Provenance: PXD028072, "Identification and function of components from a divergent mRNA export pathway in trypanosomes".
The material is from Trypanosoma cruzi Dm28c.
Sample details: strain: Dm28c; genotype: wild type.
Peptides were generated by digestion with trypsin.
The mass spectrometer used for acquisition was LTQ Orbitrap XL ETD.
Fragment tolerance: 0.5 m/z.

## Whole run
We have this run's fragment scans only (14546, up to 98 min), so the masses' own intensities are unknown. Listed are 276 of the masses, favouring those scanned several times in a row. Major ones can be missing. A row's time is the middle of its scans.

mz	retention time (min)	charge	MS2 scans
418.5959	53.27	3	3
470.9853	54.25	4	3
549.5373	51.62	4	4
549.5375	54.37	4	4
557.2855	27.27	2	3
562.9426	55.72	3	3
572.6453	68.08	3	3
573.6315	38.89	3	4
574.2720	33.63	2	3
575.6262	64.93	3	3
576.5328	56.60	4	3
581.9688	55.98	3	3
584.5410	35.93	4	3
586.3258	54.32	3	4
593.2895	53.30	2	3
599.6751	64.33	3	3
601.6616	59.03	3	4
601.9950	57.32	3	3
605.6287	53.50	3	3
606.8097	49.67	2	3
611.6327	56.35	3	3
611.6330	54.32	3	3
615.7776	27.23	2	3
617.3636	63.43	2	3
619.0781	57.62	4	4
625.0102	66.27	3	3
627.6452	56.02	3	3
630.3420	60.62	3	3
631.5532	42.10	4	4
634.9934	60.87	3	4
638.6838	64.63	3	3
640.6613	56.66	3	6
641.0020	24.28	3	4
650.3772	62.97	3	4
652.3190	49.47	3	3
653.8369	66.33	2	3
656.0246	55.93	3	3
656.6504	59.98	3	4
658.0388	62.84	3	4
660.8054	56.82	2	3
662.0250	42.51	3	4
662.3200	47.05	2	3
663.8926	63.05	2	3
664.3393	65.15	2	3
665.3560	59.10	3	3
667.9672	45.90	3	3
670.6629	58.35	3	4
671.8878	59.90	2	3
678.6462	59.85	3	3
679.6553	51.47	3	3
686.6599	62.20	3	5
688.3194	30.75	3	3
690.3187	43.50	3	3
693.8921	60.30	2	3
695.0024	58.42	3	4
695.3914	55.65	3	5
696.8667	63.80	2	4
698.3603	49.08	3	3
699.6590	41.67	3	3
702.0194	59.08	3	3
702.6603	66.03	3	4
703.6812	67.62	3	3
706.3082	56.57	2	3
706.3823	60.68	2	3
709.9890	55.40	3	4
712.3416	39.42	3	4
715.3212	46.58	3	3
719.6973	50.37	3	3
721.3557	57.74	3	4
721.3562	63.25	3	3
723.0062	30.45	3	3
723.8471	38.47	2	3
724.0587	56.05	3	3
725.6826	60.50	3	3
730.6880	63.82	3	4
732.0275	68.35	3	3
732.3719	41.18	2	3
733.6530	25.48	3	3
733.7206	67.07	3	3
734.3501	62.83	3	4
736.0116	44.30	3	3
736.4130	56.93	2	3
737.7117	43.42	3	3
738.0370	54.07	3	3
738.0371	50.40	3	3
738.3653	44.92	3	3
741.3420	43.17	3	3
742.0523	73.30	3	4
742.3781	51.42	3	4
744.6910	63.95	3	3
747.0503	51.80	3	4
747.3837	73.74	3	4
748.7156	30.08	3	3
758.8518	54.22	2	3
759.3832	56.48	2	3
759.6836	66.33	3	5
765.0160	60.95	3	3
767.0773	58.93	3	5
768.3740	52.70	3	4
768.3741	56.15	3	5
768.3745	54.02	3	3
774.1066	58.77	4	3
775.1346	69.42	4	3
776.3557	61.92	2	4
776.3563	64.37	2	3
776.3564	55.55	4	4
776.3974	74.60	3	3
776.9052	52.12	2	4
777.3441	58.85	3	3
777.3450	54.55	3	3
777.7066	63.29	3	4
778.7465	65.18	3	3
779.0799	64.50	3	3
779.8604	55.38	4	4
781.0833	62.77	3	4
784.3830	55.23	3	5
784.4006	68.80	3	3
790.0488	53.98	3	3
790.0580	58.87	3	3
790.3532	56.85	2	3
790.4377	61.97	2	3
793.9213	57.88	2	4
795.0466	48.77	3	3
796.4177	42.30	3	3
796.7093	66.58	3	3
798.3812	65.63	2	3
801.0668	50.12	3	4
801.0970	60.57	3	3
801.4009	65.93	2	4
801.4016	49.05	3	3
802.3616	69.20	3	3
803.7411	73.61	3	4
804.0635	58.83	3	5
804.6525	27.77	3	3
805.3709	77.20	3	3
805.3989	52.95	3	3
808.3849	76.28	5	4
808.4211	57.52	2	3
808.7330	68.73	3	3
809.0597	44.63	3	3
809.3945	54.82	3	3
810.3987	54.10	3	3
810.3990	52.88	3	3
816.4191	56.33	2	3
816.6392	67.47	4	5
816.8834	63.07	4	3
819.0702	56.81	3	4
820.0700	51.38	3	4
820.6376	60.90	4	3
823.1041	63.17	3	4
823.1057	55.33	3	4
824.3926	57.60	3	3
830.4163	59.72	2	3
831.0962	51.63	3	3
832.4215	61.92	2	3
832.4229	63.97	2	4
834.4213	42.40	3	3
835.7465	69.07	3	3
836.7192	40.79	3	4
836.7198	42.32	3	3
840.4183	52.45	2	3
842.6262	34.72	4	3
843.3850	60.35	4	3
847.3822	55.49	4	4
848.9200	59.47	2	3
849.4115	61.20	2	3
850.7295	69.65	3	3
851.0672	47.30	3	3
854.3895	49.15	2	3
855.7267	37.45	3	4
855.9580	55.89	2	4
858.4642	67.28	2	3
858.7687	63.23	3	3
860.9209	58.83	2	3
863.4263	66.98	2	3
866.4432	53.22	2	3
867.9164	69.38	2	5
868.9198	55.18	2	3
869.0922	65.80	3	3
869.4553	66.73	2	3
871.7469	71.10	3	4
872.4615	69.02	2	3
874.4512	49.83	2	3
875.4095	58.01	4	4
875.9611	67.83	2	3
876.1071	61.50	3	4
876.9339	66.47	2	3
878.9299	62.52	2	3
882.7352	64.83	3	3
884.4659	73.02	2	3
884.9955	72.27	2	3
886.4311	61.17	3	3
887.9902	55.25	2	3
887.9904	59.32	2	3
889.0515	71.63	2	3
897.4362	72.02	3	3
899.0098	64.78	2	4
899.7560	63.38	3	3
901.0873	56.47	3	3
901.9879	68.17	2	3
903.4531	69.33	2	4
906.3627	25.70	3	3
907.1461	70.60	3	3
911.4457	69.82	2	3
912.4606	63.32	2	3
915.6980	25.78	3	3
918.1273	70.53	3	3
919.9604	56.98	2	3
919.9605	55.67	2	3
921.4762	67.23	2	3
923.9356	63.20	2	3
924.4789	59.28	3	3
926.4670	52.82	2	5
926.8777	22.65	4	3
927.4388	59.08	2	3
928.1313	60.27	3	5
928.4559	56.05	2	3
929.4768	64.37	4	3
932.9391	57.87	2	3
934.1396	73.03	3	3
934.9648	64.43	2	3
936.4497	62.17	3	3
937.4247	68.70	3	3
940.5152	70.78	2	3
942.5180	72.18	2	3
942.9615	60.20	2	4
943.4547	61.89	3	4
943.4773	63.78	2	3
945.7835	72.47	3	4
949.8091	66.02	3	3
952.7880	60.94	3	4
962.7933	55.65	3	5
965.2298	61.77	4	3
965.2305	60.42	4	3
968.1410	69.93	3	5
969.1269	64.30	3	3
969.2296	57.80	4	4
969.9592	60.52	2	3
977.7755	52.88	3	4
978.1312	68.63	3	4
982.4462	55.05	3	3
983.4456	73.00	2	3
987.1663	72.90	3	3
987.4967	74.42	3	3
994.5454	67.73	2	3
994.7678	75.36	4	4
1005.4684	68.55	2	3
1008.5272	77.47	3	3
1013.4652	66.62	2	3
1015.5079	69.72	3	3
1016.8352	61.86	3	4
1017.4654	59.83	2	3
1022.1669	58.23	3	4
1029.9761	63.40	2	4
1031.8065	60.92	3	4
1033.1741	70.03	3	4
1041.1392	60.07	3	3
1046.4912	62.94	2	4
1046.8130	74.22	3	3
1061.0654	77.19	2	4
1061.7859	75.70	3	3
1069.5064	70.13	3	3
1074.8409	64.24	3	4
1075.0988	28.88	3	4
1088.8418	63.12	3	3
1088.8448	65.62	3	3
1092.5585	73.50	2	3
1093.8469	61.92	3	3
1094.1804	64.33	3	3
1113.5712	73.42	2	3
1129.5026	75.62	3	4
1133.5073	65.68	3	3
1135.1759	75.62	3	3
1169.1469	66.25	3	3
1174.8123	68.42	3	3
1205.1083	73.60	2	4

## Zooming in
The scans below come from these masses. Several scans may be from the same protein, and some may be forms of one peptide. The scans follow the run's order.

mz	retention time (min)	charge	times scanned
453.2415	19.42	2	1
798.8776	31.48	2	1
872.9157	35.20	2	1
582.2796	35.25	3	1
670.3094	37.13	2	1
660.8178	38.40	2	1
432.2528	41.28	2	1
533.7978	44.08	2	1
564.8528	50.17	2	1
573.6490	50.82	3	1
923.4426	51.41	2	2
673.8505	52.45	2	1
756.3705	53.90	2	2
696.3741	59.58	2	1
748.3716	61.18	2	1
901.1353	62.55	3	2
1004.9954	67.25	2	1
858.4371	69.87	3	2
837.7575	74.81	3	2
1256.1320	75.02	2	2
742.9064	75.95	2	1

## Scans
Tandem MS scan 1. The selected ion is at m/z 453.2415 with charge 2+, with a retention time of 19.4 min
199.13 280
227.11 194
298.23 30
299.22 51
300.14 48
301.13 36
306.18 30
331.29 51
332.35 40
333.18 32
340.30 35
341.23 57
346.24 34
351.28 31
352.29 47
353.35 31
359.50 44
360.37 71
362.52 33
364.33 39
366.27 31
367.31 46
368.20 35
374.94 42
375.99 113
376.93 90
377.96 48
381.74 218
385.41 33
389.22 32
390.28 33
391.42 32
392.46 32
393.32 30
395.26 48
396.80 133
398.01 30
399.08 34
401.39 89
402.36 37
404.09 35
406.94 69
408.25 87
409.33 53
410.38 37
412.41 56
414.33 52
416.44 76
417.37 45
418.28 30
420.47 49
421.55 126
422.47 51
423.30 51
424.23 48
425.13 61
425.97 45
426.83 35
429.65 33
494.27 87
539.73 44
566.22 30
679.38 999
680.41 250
Rank 1: LIGQAM(ox)EK (0.90)
Fragment ions:
- y3, 423.30
- y4, 494.27
- y6, 679.38
- y7++, 396.80
- b2, 227.11
- b4, 412.41
- b4-NH3, 395.26
- a2, 199.13
- y6 isotope, 680.41

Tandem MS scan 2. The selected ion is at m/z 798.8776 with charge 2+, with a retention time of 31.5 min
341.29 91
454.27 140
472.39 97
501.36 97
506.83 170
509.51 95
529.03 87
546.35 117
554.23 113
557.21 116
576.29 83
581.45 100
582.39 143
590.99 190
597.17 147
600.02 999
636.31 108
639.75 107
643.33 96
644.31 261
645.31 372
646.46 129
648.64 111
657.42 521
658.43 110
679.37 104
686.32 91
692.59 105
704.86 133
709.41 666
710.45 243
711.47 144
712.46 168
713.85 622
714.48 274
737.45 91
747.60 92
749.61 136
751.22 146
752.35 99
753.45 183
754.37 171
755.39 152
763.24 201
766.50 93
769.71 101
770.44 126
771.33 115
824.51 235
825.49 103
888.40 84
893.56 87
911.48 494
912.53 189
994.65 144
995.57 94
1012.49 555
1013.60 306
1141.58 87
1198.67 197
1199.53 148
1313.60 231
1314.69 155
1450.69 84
Rank 1: GLIDGETSDYNREK (0.99)
Fragment ions:
- y4, 546.35
- y5, 709.41
- y6, 824.51
- y7, 911.48
- y8, 1012.49
- y8++, 506.83
- y9, 1141.58
- y10, 1198.67
- y10++, 600.02
- y11, 1313.60
- y11++, 657.42
- y12++, 713.85
- y13++, 770.44
- b7, 686.32
- b9, 888.40
- b13, 1450.69
- y5 isotope, 710.45
- y6 isotope, 825.49
- y7 isotope, 912.53
- y8 isotope, 1013.60
- y10 isotope, 1199.53
- y11 isotope, 1314.69

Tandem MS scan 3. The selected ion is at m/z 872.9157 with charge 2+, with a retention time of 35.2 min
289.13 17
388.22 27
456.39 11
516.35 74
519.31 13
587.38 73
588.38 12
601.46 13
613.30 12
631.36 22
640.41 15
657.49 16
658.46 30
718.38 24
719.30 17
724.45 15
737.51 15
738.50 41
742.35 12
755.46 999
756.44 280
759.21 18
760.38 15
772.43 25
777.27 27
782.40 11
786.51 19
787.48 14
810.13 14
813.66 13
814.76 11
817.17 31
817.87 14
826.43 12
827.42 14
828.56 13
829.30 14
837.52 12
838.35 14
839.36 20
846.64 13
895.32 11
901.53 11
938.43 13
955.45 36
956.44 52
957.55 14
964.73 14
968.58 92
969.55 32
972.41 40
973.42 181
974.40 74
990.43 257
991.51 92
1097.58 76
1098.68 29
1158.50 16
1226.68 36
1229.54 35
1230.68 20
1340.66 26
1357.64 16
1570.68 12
Rank 1: FADANEENVPAAQVNR (0.99)
Fragment ions:
- y3, 388.22
- y4, 516.35
- y5, 587.38
- y6, 658.46
- y7, 755.46
- y9, 968.58
- y10, 1097.58
- y11, 1226.68
- b7, 777.27
- b9, 990.43
- b11, 1158.50
- b12, 1229.54
- b13, 1357.64
- y7-NH3, 738.50
- b6-NH3, 631.36
- b9-H2O, 972.41
- b9-NH3, 973.42
- y5 isotope, 588.38
- y7 isotope, 756.44
- y9 isotope, 969.55
- b9-NH3 isotope, 974.40
- b9 isotope, 991.51
- y10 isotope, 1098.68
- b12 isotope, 1230.68

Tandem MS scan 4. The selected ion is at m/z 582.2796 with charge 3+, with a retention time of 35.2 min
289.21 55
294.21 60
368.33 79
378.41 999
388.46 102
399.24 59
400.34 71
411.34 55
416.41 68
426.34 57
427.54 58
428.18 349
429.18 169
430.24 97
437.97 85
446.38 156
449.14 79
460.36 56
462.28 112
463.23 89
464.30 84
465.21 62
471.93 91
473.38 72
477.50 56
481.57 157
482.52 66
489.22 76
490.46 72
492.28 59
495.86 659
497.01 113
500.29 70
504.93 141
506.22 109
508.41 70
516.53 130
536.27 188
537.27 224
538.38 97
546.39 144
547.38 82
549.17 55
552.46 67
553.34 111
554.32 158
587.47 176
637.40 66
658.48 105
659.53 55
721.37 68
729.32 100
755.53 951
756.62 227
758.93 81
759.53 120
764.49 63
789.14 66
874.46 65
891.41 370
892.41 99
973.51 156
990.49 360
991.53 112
The same neutral mass as scan 3, in a different charge state and at about the same time. Shared peaks include that scan's b9, y3, y4, y5, y6 and y7.
Rank 1: FADANEENVPAAQVNR (0.99)
Fragment ions:
- y2, 289.21
- y3, 388.46
- y4, 516.53
- y5, 587.47
- y5++, 294.21
- y6, 658.48
- y7, 755.53
- y7++, 378.41
- y8++, 428.18
- b8, 891.41
- b8++, 446.38
- b9, 990.49
- b9++, 495.86
- b8-NH3, 874.46
- b9-NH3, 973.51
- y6 isotope, 659.53
- y7 isotope, 756.62
- b8 isotope, 892.41
- b9 isotope, 991.53

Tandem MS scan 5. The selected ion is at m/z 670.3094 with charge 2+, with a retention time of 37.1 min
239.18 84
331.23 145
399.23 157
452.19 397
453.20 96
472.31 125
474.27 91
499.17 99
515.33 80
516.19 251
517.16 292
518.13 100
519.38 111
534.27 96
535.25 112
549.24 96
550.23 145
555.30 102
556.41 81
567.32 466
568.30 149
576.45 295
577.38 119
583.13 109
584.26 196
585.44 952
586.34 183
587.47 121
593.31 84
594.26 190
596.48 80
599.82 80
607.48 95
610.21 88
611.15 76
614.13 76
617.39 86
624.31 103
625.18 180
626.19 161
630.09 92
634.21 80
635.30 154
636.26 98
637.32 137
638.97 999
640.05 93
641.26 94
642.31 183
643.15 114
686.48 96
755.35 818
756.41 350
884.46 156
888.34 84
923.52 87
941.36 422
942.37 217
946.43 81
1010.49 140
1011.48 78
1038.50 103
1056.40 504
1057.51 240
Against scan 2, the neutral mass is about 257.14 Da lighter. Shared peaks include that scan's b7 and b9. Shifted by that mass: scan 2's y5 to 452.19 (y3 here), y6 to 567.32 (y4 here), y8 to 755.35 (y6 here), y9 to 884.46 (y7 here), y10 to 941.36 (y8 here).
Rank 1: GLIDGETSDYNR (0.99)
Fragment ions:
- y3, 452.19
- y4, 567.32
- y6, 755.35
- y7, 884.46
- y8, 941.36
- y9, 1056.40
- b4, 399.23
- b7, 686.48
- b9, 888.34
- y4-H2O, 549.24
- y4-NH3, 550.23
- y5-NH3, 637.32
- y10++ or b6, 585.44
- y3 isotope, 453.20
- y4 isotope, 568.30
- y6 isotope, 756.41
- y8 isotope, 942.37
- y9 isotope, 1057.51

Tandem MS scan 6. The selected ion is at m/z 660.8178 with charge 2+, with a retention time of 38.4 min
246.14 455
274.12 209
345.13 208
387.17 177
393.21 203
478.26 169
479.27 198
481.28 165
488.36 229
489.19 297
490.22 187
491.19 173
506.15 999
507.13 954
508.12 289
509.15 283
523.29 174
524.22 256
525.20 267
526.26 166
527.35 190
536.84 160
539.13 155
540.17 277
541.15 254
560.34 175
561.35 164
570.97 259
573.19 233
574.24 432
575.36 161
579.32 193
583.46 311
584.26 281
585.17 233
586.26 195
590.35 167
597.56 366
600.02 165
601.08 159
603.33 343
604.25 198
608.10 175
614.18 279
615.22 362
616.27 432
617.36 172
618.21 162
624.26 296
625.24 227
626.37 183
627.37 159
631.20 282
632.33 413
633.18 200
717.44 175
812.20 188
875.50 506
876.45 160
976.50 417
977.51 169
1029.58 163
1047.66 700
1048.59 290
Rank 1: C(cam)IATGTNPIDMK (0.99)
Fragment ions:
- y3, 393.21
- y4, 506.15
- y5, 603.33
- y6, 717.44
- y8, 875.50
- y9, 976.50
- y10, 1047.66
- b2, 274.12
- b3, 345.13
- a2, 246.14
- y8 isotope, 876.45
- y9 isotope, 977.51
- y10 isotope, 1048.59

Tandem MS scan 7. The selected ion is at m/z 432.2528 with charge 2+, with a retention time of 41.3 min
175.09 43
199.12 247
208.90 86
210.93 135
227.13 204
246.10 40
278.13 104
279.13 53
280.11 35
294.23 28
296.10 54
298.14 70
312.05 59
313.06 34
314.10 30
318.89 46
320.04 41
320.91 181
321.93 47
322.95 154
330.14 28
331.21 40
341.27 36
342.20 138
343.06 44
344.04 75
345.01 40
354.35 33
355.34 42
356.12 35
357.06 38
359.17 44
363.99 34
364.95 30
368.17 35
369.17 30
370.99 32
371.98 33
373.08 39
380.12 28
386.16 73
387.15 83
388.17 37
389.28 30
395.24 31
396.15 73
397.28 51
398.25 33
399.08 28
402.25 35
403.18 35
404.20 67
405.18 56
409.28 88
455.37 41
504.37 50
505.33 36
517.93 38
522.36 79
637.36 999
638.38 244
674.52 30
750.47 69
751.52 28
Rank 1: ILDIYAR (0.50); or LLDIYAR (0.50)
I/L variants: identical fragment masses.
Fragment ions under the best match:
- y1, 175.09
- y2, 246.10
- y3, 409.28
- y4, 522.36
- y5, 637.36
- y6, 750.47
- b2, 227.13
- b3, 342.20
- b4, 455.37
- a2, 199.12
- y5 isotope, 638.38
- y6 isotope, 751.52

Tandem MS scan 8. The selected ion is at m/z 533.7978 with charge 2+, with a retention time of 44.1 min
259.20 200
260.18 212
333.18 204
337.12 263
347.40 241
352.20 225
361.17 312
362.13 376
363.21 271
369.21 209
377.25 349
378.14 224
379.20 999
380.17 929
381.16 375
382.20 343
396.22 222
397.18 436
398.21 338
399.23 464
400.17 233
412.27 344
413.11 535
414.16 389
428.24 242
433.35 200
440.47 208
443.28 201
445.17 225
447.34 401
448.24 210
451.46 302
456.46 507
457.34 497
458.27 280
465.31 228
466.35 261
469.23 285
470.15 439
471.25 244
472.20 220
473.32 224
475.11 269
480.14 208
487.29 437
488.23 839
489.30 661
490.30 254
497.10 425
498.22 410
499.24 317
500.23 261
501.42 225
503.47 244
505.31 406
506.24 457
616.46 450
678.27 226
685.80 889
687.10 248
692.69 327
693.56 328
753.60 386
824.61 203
Rank 1: (ac)-SLAHNLLEK (0.55); or none of these (0.45)
Fragment ions:
- y5, 616.46
- y6, 753.60
- y6++, 377.25
- y7, 824.61
- y8++, 469.23
- b6, 678.27
- y2-NH3, 259.20

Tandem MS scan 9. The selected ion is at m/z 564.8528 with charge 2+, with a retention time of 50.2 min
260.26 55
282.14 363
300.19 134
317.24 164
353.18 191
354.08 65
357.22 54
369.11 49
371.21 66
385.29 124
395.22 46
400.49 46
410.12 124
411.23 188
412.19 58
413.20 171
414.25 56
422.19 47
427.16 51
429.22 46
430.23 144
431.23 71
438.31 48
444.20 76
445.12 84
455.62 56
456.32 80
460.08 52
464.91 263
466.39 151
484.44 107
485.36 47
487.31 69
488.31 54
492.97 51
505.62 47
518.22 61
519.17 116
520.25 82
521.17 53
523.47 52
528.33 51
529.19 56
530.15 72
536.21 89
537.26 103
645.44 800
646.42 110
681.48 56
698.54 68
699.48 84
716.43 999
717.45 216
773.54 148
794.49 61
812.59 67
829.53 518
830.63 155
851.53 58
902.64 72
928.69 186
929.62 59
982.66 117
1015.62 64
Rank 1: LSVLASQLGIK (0.99)
Fragment ions:
- y2, 260.26
- y3, 317.24
- y4, 430.23
- y6, 645.44
- y7, 716.43
- y8, 829.53
- y9, 928.69
- y9++, 464.91
- y10, 1015.62
- b3, 300.19
- b4, 413.20
- b5, 484.44
- b7, 699.48
- b10, 982.66
- b3-H2O, 282.14
- b4-H2O, 395.22
- b5-H2O, 466.39
- b7-H2O, 681.48
- b8-H2O, 794.49
- b9-H2O, 851.53
- a4, 385.29
- b4 isotope, 414.25
- b5 isotope, 485.36
- y6 isotope, 646.42
- y7 isotope, 717.45
- y8 isotope, 830.63
- y9 isotope, 929.62

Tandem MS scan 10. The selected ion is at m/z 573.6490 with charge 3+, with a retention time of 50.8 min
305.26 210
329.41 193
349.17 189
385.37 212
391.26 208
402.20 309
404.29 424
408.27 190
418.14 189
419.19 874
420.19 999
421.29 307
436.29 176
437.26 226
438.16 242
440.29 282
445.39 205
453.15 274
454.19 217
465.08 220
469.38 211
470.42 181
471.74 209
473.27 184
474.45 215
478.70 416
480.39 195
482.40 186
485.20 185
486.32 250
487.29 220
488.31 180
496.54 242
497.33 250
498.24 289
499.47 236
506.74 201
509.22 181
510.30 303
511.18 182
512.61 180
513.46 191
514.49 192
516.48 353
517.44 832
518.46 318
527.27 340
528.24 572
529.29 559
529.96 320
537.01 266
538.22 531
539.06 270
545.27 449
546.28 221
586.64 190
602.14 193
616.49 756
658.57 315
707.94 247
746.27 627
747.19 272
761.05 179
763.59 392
Rank 1: AQKAELEDAFVLVSAK (0.99)
Fragment ions:
- y3, 305.26
- y4, 404.29
- y5, 517.44
- y6, 616.49
- y7, 763.59
- b9++, 478.70
- b11++, 602.14
- b12++, 658.57
- b13++, 707.94
- b5-H2O, 510.30
- y5 isotope, 518.46

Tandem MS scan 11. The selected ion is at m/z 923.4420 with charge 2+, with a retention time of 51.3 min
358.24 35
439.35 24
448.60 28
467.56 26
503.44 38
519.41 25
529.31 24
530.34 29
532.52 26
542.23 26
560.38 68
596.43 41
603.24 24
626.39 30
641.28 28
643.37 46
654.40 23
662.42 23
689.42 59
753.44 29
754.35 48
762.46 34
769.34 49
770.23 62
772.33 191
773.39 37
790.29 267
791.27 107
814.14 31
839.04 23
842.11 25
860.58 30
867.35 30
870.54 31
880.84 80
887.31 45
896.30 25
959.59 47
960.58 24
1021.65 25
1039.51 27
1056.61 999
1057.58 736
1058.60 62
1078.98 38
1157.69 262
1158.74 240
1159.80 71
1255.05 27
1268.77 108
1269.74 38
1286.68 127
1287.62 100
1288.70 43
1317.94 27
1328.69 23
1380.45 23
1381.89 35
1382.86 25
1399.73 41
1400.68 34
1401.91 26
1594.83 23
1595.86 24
Rank 1: MADELETPPTELADVSK (0.90)
Fragment ions:
- y5, 519.41
- y9, 959.59
- y10, 1056.61
- y11, 1157.69
- y12, 1286.68
- y13, 1399.73
- b5, 560.38
- b6, 689.42
- b7, 790.29
- b8, 887.31
- y10-NH3, 1039.51
- y12-H2O, 1268.77
- y13-H2O, 1381.89
- b5-H2O, 542.23
- b7-H2O, 772.33
- b15-H2O, 1594.83
- a7, 762.46
- b7-H2O isotope, 773.39
- b7 isotope, 791.27
- y9 isotope, 960.58
- y10 isotope, 1057.58
- y11 isotope, 1158.74
- y12 isotope, 1287.62
- y13 isotope, 1400.68

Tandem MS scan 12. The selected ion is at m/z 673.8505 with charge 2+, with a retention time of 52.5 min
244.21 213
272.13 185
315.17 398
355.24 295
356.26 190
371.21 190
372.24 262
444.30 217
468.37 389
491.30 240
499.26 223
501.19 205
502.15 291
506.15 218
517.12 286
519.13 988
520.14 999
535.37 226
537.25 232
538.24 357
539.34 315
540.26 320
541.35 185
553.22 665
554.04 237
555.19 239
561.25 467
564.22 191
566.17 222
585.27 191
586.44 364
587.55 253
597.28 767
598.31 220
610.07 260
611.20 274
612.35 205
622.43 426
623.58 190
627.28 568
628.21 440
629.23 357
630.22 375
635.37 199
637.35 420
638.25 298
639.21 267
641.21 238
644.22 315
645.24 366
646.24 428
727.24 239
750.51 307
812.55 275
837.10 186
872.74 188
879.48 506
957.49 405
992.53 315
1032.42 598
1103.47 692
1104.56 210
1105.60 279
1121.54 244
Rank 1: (fo)-NVIIEQSYGAPK (0.90)
Fragment ions:
- y2, 244.21
- y3, 315.17
- y4, 372.24
- y5, 535.37
- y6, 622.43
- y7, 750.51
- y8, 879.48
- y9, 992.53
- y10, 1105.60
- y10++, 553.22
- b3, 355.24
- b4, 468.37
- b5, 597.28
- b7, 812.55
- b9, 1032.42
- b10, 1103.47
- b8-H2O, 957.49
- b5 isotope, 598.31
- y6 isotope, 623.58
- b10 isotope, 1104.56

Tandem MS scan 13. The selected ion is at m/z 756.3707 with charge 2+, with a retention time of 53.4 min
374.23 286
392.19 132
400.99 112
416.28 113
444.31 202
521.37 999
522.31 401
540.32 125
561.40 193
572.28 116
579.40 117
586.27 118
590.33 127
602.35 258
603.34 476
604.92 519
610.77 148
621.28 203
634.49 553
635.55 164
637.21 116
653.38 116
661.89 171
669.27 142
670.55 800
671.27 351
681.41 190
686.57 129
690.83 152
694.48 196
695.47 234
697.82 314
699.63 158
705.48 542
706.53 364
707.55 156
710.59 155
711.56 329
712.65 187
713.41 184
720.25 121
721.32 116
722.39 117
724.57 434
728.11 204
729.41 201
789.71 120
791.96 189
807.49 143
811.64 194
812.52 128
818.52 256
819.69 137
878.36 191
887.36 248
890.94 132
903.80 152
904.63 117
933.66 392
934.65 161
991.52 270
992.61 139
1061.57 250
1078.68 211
Rank 1: TAMM(ox)QDIAIFAGAR (0.85); or TAM(ox)MQDIAIFAGAR (0.15)
Too few site-determining ions to place the modification firmly.
Fragment ions under the best match:
- y4, 374.23
- y5, 521.37
- y6, 634.49
- y7, 705.48
- y8, 818.52
- y9, 933.66
- y10, 1061.57
- y11++, 604.92
- y12++, 670.55
- b5, 579.40
- b7, 807.49
- b8, 878.36
- b9, 991.52
- y5 isotope, 522.31
- y6 isotope, 635.55
- y8 isotope, 819.69
- y9 isotope, 934.65
- b9 isotope, 992.61

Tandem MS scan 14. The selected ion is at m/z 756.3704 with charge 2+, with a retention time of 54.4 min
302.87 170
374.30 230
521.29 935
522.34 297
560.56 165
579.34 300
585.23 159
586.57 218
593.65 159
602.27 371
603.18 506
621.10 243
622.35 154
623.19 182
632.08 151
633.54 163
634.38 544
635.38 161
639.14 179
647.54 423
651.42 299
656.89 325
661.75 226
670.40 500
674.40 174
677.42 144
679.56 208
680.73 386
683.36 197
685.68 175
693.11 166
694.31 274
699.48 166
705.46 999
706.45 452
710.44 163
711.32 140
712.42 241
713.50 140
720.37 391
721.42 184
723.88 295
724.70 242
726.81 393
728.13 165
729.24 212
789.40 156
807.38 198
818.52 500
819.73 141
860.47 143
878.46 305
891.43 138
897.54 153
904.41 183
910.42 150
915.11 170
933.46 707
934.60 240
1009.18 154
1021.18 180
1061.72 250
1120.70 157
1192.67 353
Same precursor as scan 13. A modification may sit on another residue here, which would move the fragments between the two sites. The peaks in common include scan 13's y4, y5, y6, y7, y8, y9, y10 and y12++.
Rank 1: TAM(ox)MQDIAIFAGAR (0.85); or TAMM(ox)QDIAIFAGAR (0.15)
Too few site-determining ions to place the modification firmly.
Fragment ions under the best match:
- y4, 374.30
- y5, 521.29
- y6, 634.38
- y7, 705.46
- y8, 818.52
- y9, 933.46
- y10, 1061.72
- y11, 1192.67
- y12++, 670.40
- b5, 579.34
- b6, 694.31
- b7, 807.38
- b8, 878.46
- b7-H2O, 789.40
- b8-H2O, 860.47
- y5 isotope, 522.34
- y6 isotope, 635.38
- y7 isotope, 706.45
- y9 isotope, 934.60

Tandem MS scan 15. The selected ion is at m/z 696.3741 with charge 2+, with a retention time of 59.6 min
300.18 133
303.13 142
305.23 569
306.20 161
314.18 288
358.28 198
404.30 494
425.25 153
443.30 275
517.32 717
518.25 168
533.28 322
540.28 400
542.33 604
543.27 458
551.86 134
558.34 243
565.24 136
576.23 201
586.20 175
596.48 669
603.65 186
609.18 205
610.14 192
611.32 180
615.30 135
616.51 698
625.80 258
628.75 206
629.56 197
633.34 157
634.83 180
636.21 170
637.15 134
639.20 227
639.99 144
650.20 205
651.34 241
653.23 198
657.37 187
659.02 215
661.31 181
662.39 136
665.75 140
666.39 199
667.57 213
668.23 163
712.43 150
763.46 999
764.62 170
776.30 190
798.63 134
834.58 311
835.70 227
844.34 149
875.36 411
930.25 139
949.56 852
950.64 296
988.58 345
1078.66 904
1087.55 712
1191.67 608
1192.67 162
Relative to scan 10, this peptide measures about 327.19 Da lighter. The peaks in common include that scan's y3, y4, y5, y6 and y7.
Rank 1: AELEDAFVLVSAK (0.99)
Fragment ions:
- y3, 305.23
- y4, 404.30
- y5, 517.32
- y6, 616.51
- y7, 763.46
- y8, 834.58
- y9, 949.56
- y10, 1078.66
- y11, 1191.67
- y11++, 596.48
- b3, 314.18
- b4, 443.30
- b5, 558.34
- b7, 776.30
- b8, 875.36
- b9, 988.58
- b10, 1087.55
- b4-H2O, 425.25
- b5-H2O, 540.28
- y5 isotope, 518.25
- y7 isotope, 764.62
- y9 isotope, 950.64
- y11 isotope, 1192.67

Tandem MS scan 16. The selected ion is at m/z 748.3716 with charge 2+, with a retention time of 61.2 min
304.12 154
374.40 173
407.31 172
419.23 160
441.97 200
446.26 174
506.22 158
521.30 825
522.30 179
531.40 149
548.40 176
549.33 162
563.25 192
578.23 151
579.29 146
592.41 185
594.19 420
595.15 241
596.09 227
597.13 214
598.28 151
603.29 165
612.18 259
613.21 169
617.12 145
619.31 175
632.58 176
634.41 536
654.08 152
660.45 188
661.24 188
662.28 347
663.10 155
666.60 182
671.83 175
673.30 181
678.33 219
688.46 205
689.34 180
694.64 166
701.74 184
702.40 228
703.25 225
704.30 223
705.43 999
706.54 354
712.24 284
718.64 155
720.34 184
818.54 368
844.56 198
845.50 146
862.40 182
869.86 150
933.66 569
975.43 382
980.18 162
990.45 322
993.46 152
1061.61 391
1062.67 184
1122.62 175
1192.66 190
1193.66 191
Relative to scan 14, the neutral mass is about 16.00 Da lighter. Shared peaks include that scan's y5, y6, y7, y8, y9, y10 and y11. Moved by the same mass, divided by the ion's charge: that scan's b5 to 563.25, b6 to 678.33, b8 to 862.40, y12++ to 662.28.
Rank 1: TAMMQDIAIFAGAR (0.99)
Fragment ions:
- y5, 521.30
- y6, 634.41
- y7, 705.43
- y8, 818.54
- y9, 933.66
- y10, 1061.61
- y10++, 531.40
- y11, 1192.66
- y12++, 662.28
- b3, 304.12
- b5, 563.25
- b6, 678.33
- b8, 862.40
- b9, 975.43
- b10, 1122.62
- b11, 1193.66
- y7-NH3, 688.46
- a4, 407.31
- y5 isotope, 522.30
- y7 isotope, 706.54
- y10 isotope, 1062.67

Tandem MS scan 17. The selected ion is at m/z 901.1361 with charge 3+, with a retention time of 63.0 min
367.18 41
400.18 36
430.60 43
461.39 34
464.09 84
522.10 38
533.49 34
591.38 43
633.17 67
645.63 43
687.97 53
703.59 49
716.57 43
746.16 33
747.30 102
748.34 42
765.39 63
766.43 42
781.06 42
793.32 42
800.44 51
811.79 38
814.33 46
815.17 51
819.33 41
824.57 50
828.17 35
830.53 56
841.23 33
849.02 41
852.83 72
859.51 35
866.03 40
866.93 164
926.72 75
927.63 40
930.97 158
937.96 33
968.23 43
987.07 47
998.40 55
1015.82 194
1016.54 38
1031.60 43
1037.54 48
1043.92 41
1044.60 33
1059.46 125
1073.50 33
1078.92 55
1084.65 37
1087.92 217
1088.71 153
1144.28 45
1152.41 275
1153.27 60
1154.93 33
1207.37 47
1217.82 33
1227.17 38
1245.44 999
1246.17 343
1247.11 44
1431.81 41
Rank 1: LVGEEGSGLELDAENFDPAILGTVKK (0.90)
Fragment ions:
- y6, 645.63
- y9, 926.72
- y9++, 464.09
- y13, 1431.81
- y13++, 716.57
- y16++, 866.03
- y17++, 930.97
- y18++, 987.07
- y19++, 1015.82
- y20++, 1059.46
- y21++, 1087.92
- y22++, 1152.41
- y24++, 1245.44
- b11, 1084.65
- y9 isotope, 927.63

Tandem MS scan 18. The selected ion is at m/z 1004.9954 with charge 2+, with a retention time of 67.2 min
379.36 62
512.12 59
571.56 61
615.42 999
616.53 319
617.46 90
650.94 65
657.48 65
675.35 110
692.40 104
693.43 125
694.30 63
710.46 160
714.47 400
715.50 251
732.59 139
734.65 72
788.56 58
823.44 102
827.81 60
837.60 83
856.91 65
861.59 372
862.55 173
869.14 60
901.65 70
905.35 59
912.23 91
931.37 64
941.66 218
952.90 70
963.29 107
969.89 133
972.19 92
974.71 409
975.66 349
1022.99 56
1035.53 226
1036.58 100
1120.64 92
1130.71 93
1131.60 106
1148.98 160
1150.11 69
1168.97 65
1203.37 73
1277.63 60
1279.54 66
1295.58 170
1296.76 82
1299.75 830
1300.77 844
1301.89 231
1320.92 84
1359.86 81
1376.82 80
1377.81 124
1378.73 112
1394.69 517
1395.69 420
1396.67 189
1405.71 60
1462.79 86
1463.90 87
Rank 1: SNSEEYPDILFVPTLER (0.90)
Fragment ions:
- y5, 615.42
- y6, 714.47
- y7, 861.59
- y8, 974.71
- y11, 1299.75
- y12, 1462.79
- b6, 710.46
- b9, 1035.53
- b11, 1295.58
- b12, 1394.69
- b6-H2O, 692.40
- b6-NH3, 693.43
- b8-NH3, 905.35
- b10-NH3, 1131.60
- b11-H2O, 1277.63
- a10, 1120.64
- y5 isotope, 616.53
- b6-NH3 isotope, 694.30
- y7 isotope, 862.55
- b9 isotope, 1036.58
- b11 isotope, 1296.76
- y11 isotope, 1300.77
- b12 isotope, 1395.69

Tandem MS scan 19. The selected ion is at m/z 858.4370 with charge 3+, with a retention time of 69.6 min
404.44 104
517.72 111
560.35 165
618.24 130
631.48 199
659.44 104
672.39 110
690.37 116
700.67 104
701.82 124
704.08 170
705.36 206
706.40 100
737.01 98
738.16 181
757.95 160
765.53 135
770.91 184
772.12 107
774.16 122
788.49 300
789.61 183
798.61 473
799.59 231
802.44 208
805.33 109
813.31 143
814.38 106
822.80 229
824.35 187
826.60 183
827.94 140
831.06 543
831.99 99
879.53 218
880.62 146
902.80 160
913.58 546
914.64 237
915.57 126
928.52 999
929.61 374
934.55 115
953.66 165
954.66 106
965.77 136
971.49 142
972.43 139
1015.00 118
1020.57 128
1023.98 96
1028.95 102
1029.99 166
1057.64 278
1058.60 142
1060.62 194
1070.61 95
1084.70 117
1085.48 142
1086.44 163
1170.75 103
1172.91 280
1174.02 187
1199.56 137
Rank 1: LVGEEGSGLELDAENFDPAILGTVK (0.90)
Fragment ions:
- y4, 404.44
- y8, 798.61
- y9, 913.58
- y10, 1060.62
- b7, 672.39
- b10, 971.49
- b11, 1084.70
- b12, 1199.56
- b14++, 700.67
- b16++, 831.06
- b20++, 1028.95
- b21++, 1085.48
- y8 isotope, 799.59
- y9 isotope, 914.64

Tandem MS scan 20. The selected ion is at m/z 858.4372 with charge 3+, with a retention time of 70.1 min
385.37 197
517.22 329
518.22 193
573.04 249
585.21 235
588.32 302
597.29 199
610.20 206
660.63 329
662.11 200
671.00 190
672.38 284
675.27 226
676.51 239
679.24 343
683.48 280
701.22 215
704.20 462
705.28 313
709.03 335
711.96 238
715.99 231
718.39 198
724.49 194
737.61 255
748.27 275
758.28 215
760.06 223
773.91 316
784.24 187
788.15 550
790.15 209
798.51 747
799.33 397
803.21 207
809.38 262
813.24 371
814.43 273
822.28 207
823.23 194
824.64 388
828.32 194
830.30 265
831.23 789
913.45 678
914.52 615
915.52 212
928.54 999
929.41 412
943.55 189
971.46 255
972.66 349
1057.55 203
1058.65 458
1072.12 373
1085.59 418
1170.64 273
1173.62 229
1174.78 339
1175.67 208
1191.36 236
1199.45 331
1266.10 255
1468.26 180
The same precursor as scan 19. The peaks in common include that scan's b7, b10, b12, b16++, b21++, y8 and y9.
Rank 1: LVGEEGSGLELDAENFDPAILGTVK (0.90)
Fragment ions:
- y5, 517.22
- y8, 798.51
- y9, 913.45
- y11, 1174.78
- b6, 585.21
- b7, 672.38
- b10, 971.46
- b12, 1199.45
- b16++, 831.23
- b19++, 972.66
- b21++, 1085.59
- y7-H2O, 683.48
- b15-H2O++, 748.27
- y7 or a8, 701.22
- y8 isotope, 799.33
- y11 isotope, 1175.67

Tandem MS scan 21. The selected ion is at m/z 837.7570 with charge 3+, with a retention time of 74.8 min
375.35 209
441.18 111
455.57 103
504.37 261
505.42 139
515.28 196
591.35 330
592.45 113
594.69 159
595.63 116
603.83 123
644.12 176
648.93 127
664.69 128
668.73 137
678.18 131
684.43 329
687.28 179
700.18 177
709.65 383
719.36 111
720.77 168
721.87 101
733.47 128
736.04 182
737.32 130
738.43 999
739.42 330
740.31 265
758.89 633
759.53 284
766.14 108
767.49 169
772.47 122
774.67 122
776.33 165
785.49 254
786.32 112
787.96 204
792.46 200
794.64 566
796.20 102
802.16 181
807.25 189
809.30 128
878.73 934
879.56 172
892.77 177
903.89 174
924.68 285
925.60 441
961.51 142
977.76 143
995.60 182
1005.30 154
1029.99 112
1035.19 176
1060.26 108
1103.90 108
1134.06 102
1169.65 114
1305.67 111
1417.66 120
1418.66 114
Rank 1: TNDLAGDGTTTSAVLVASVFSESLR (0.90)
Fragment ions:
- y3, 375.35
- y4, 504.37
- y5, 591.35
- y6, 738.43
- y8, 924.68
- y9, 995.60
- b5, 515.28
- b7, 687.28
- b15, 1417.66
- b15++, 709.65
- b16++, 758.89
- b17++, 794.64
- y15-H2O++, 774.67
- b17-H2O++, 785.49
- b19-H2O++, 878.73
- b22-H2O++, 1060.26
- y5 isotope, 592.45
- y6 isotope, 739.42
- b15 isotope, 1418.66

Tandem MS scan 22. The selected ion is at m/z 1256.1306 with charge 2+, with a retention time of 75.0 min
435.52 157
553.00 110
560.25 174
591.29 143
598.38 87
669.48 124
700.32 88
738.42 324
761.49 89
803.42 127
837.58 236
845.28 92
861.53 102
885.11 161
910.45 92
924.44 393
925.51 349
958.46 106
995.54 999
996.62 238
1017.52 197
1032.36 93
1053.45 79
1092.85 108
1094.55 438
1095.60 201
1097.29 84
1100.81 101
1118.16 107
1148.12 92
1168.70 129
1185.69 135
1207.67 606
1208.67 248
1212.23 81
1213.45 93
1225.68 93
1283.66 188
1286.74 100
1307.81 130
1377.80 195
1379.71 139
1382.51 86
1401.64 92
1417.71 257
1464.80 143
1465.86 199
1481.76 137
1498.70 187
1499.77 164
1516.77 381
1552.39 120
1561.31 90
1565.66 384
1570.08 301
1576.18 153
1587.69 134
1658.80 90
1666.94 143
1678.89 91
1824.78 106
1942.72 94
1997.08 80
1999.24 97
The same neutral mass as scan 21, at another charge and at about the same time. Shared peaks include scan 21's b15, y5, y6, y8 and y9.
Rank 1: TNDLAGDGTTTSAVLVASVFSESLR (0.99)
Fragment ions:
- y5, 591.29
- y6, 738.42
- y7, 837.58
- y8, 924.44
- y9, 995.54
- y10, 1094.55
- y11, 1207.67
- y13, 1377.80
- y14, 1464.80
- y15, 1565.66
- y16, 1666.94
- y20, 1997.08
- b9, 845.28
- b15, 1417.71
- b16, 1516.77
- b17, 1587.69
- b16-H2O, 1498.70
- y9 isotope, 996.62
- y10 isotope, 1095.60
- y11 isotope, 1208.67

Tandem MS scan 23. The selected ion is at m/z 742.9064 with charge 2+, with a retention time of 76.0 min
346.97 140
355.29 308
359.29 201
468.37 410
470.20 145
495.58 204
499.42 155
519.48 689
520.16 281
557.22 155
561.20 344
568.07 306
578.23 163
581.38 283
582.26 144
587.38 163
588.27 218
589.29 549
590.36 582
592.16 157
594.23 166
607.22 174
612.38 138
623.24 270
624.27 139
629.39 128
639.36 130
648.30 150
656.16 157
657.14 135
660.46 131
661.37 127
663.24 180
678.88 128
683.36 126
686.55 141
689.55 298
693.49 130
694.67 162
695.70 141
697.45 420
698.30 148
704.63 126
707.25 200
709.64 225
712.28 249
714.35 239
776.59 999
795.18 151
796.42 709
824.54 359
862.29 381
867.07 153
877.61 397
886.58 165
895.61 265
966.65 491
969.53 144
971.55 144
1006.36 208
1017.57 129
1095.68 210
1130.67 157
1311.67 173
Rank 1: (fo)-AVGVILQSVAEQSR (0.90)
Fragment ions:
- y4, 519.48
- y5, 590.36
- y6, 689.55
- y7, 776.59
- y9, 1017.57
- y10, 1130.67
- y13++, 693.49
- b4, 355.29
- b5, 468.37
- b6, 581.38
- b7, 709.64
- b8, 796.42
- b9, 895.61
- b10, 966.65
- b11, 1095.68
- b9-H2O, 877.61
- b6 isotope, 582.26

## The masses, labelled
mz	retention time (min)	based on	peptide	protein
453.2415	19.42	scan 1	LIGQAM(ox)EK	HSP60
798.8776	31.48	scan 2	GLIDGETSDYNREK	HSP60
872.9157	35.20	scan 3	FADANEENVPAAQVNR	Uncharacterized protein (A0A2V2USE3)
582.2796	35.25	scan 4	FADANEENVPAAQVNR	Uncharacterized protein (A0A2V2USE3)
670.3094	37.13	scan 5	GLIDGETSDYNR	HSP60
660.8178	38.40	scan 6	C(cam)IATGTNPIDMK	HSP60
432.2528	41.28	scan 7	ILDIYAR (I or L uncertain)	Uncharacterized protein (A0A2V2USE3)
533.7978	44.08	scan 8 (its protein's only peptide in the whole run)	(ac)-SLAHNLLEK (uncertain)	Serine/threonine-protein phosphatase (A0A2V2V376), if the peptide is right (rests on one peptide)
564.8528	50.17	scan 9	LSVLASQLGIK	Uncharacterized protein (A0A2V2USE3)
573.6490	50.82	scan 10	AQKAELEDAFVLVSAK	HSP60
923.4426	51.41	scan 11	MADELETPPTELADVSK	Uncharacterized protein (A0A2V2USE3)
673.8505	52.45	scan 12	(fo)-NVIIEQSYGAPK	HSP60
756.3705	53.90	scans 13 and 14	TAMM(ox)QDIAIFAGAR (site uncertain)	HSP60
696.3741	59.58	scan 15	AELEDAFVLVSAK	HSP60
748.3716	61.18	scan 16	TAMMQDIAIFAGAR	HSP60
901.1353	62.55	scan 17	LVGEEGSGLELDAENFDPAILGTVKK	HSP60
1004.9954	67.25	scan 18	SNSEEYPDILFVPTLER	Uncharacterized protein (A0A2V2USE3)
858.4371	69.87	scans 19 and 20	LVGEEGSGLELDAENFDPAILGTVK	HSP60
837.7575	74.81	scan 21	TNDLAGDGTTTSAVLVASVFSESLR	HSP60
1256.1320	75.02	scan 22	TNDLAGDGTTTSAVLVASVFSESLR	HSP60
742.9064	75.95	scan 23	(fo)-AVGVILQSVAEQSR	HSP60

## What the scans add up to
- Scans 1, 2, 5, 6, 10, 12, 13, 14, 15, 16, 17, 19, 20, 21, 22 and 23: 12 peptides of Chaperonin HSP60, mitochondrial (HSP60, Q95046). These scans cover residues 44-55, 88-124, 130-143, 168-175, 217-232, 293-332 and 361-374 of its 562 residues.
- Scans 3, 4, 7, 9, 11 and 18: 5 peptides of Uncharacterized protein (C4B63_104g101, A0A2V2USE3). These scans cover residues 278-310, 328-344, 360-366 and 401-411 of its 455 residues.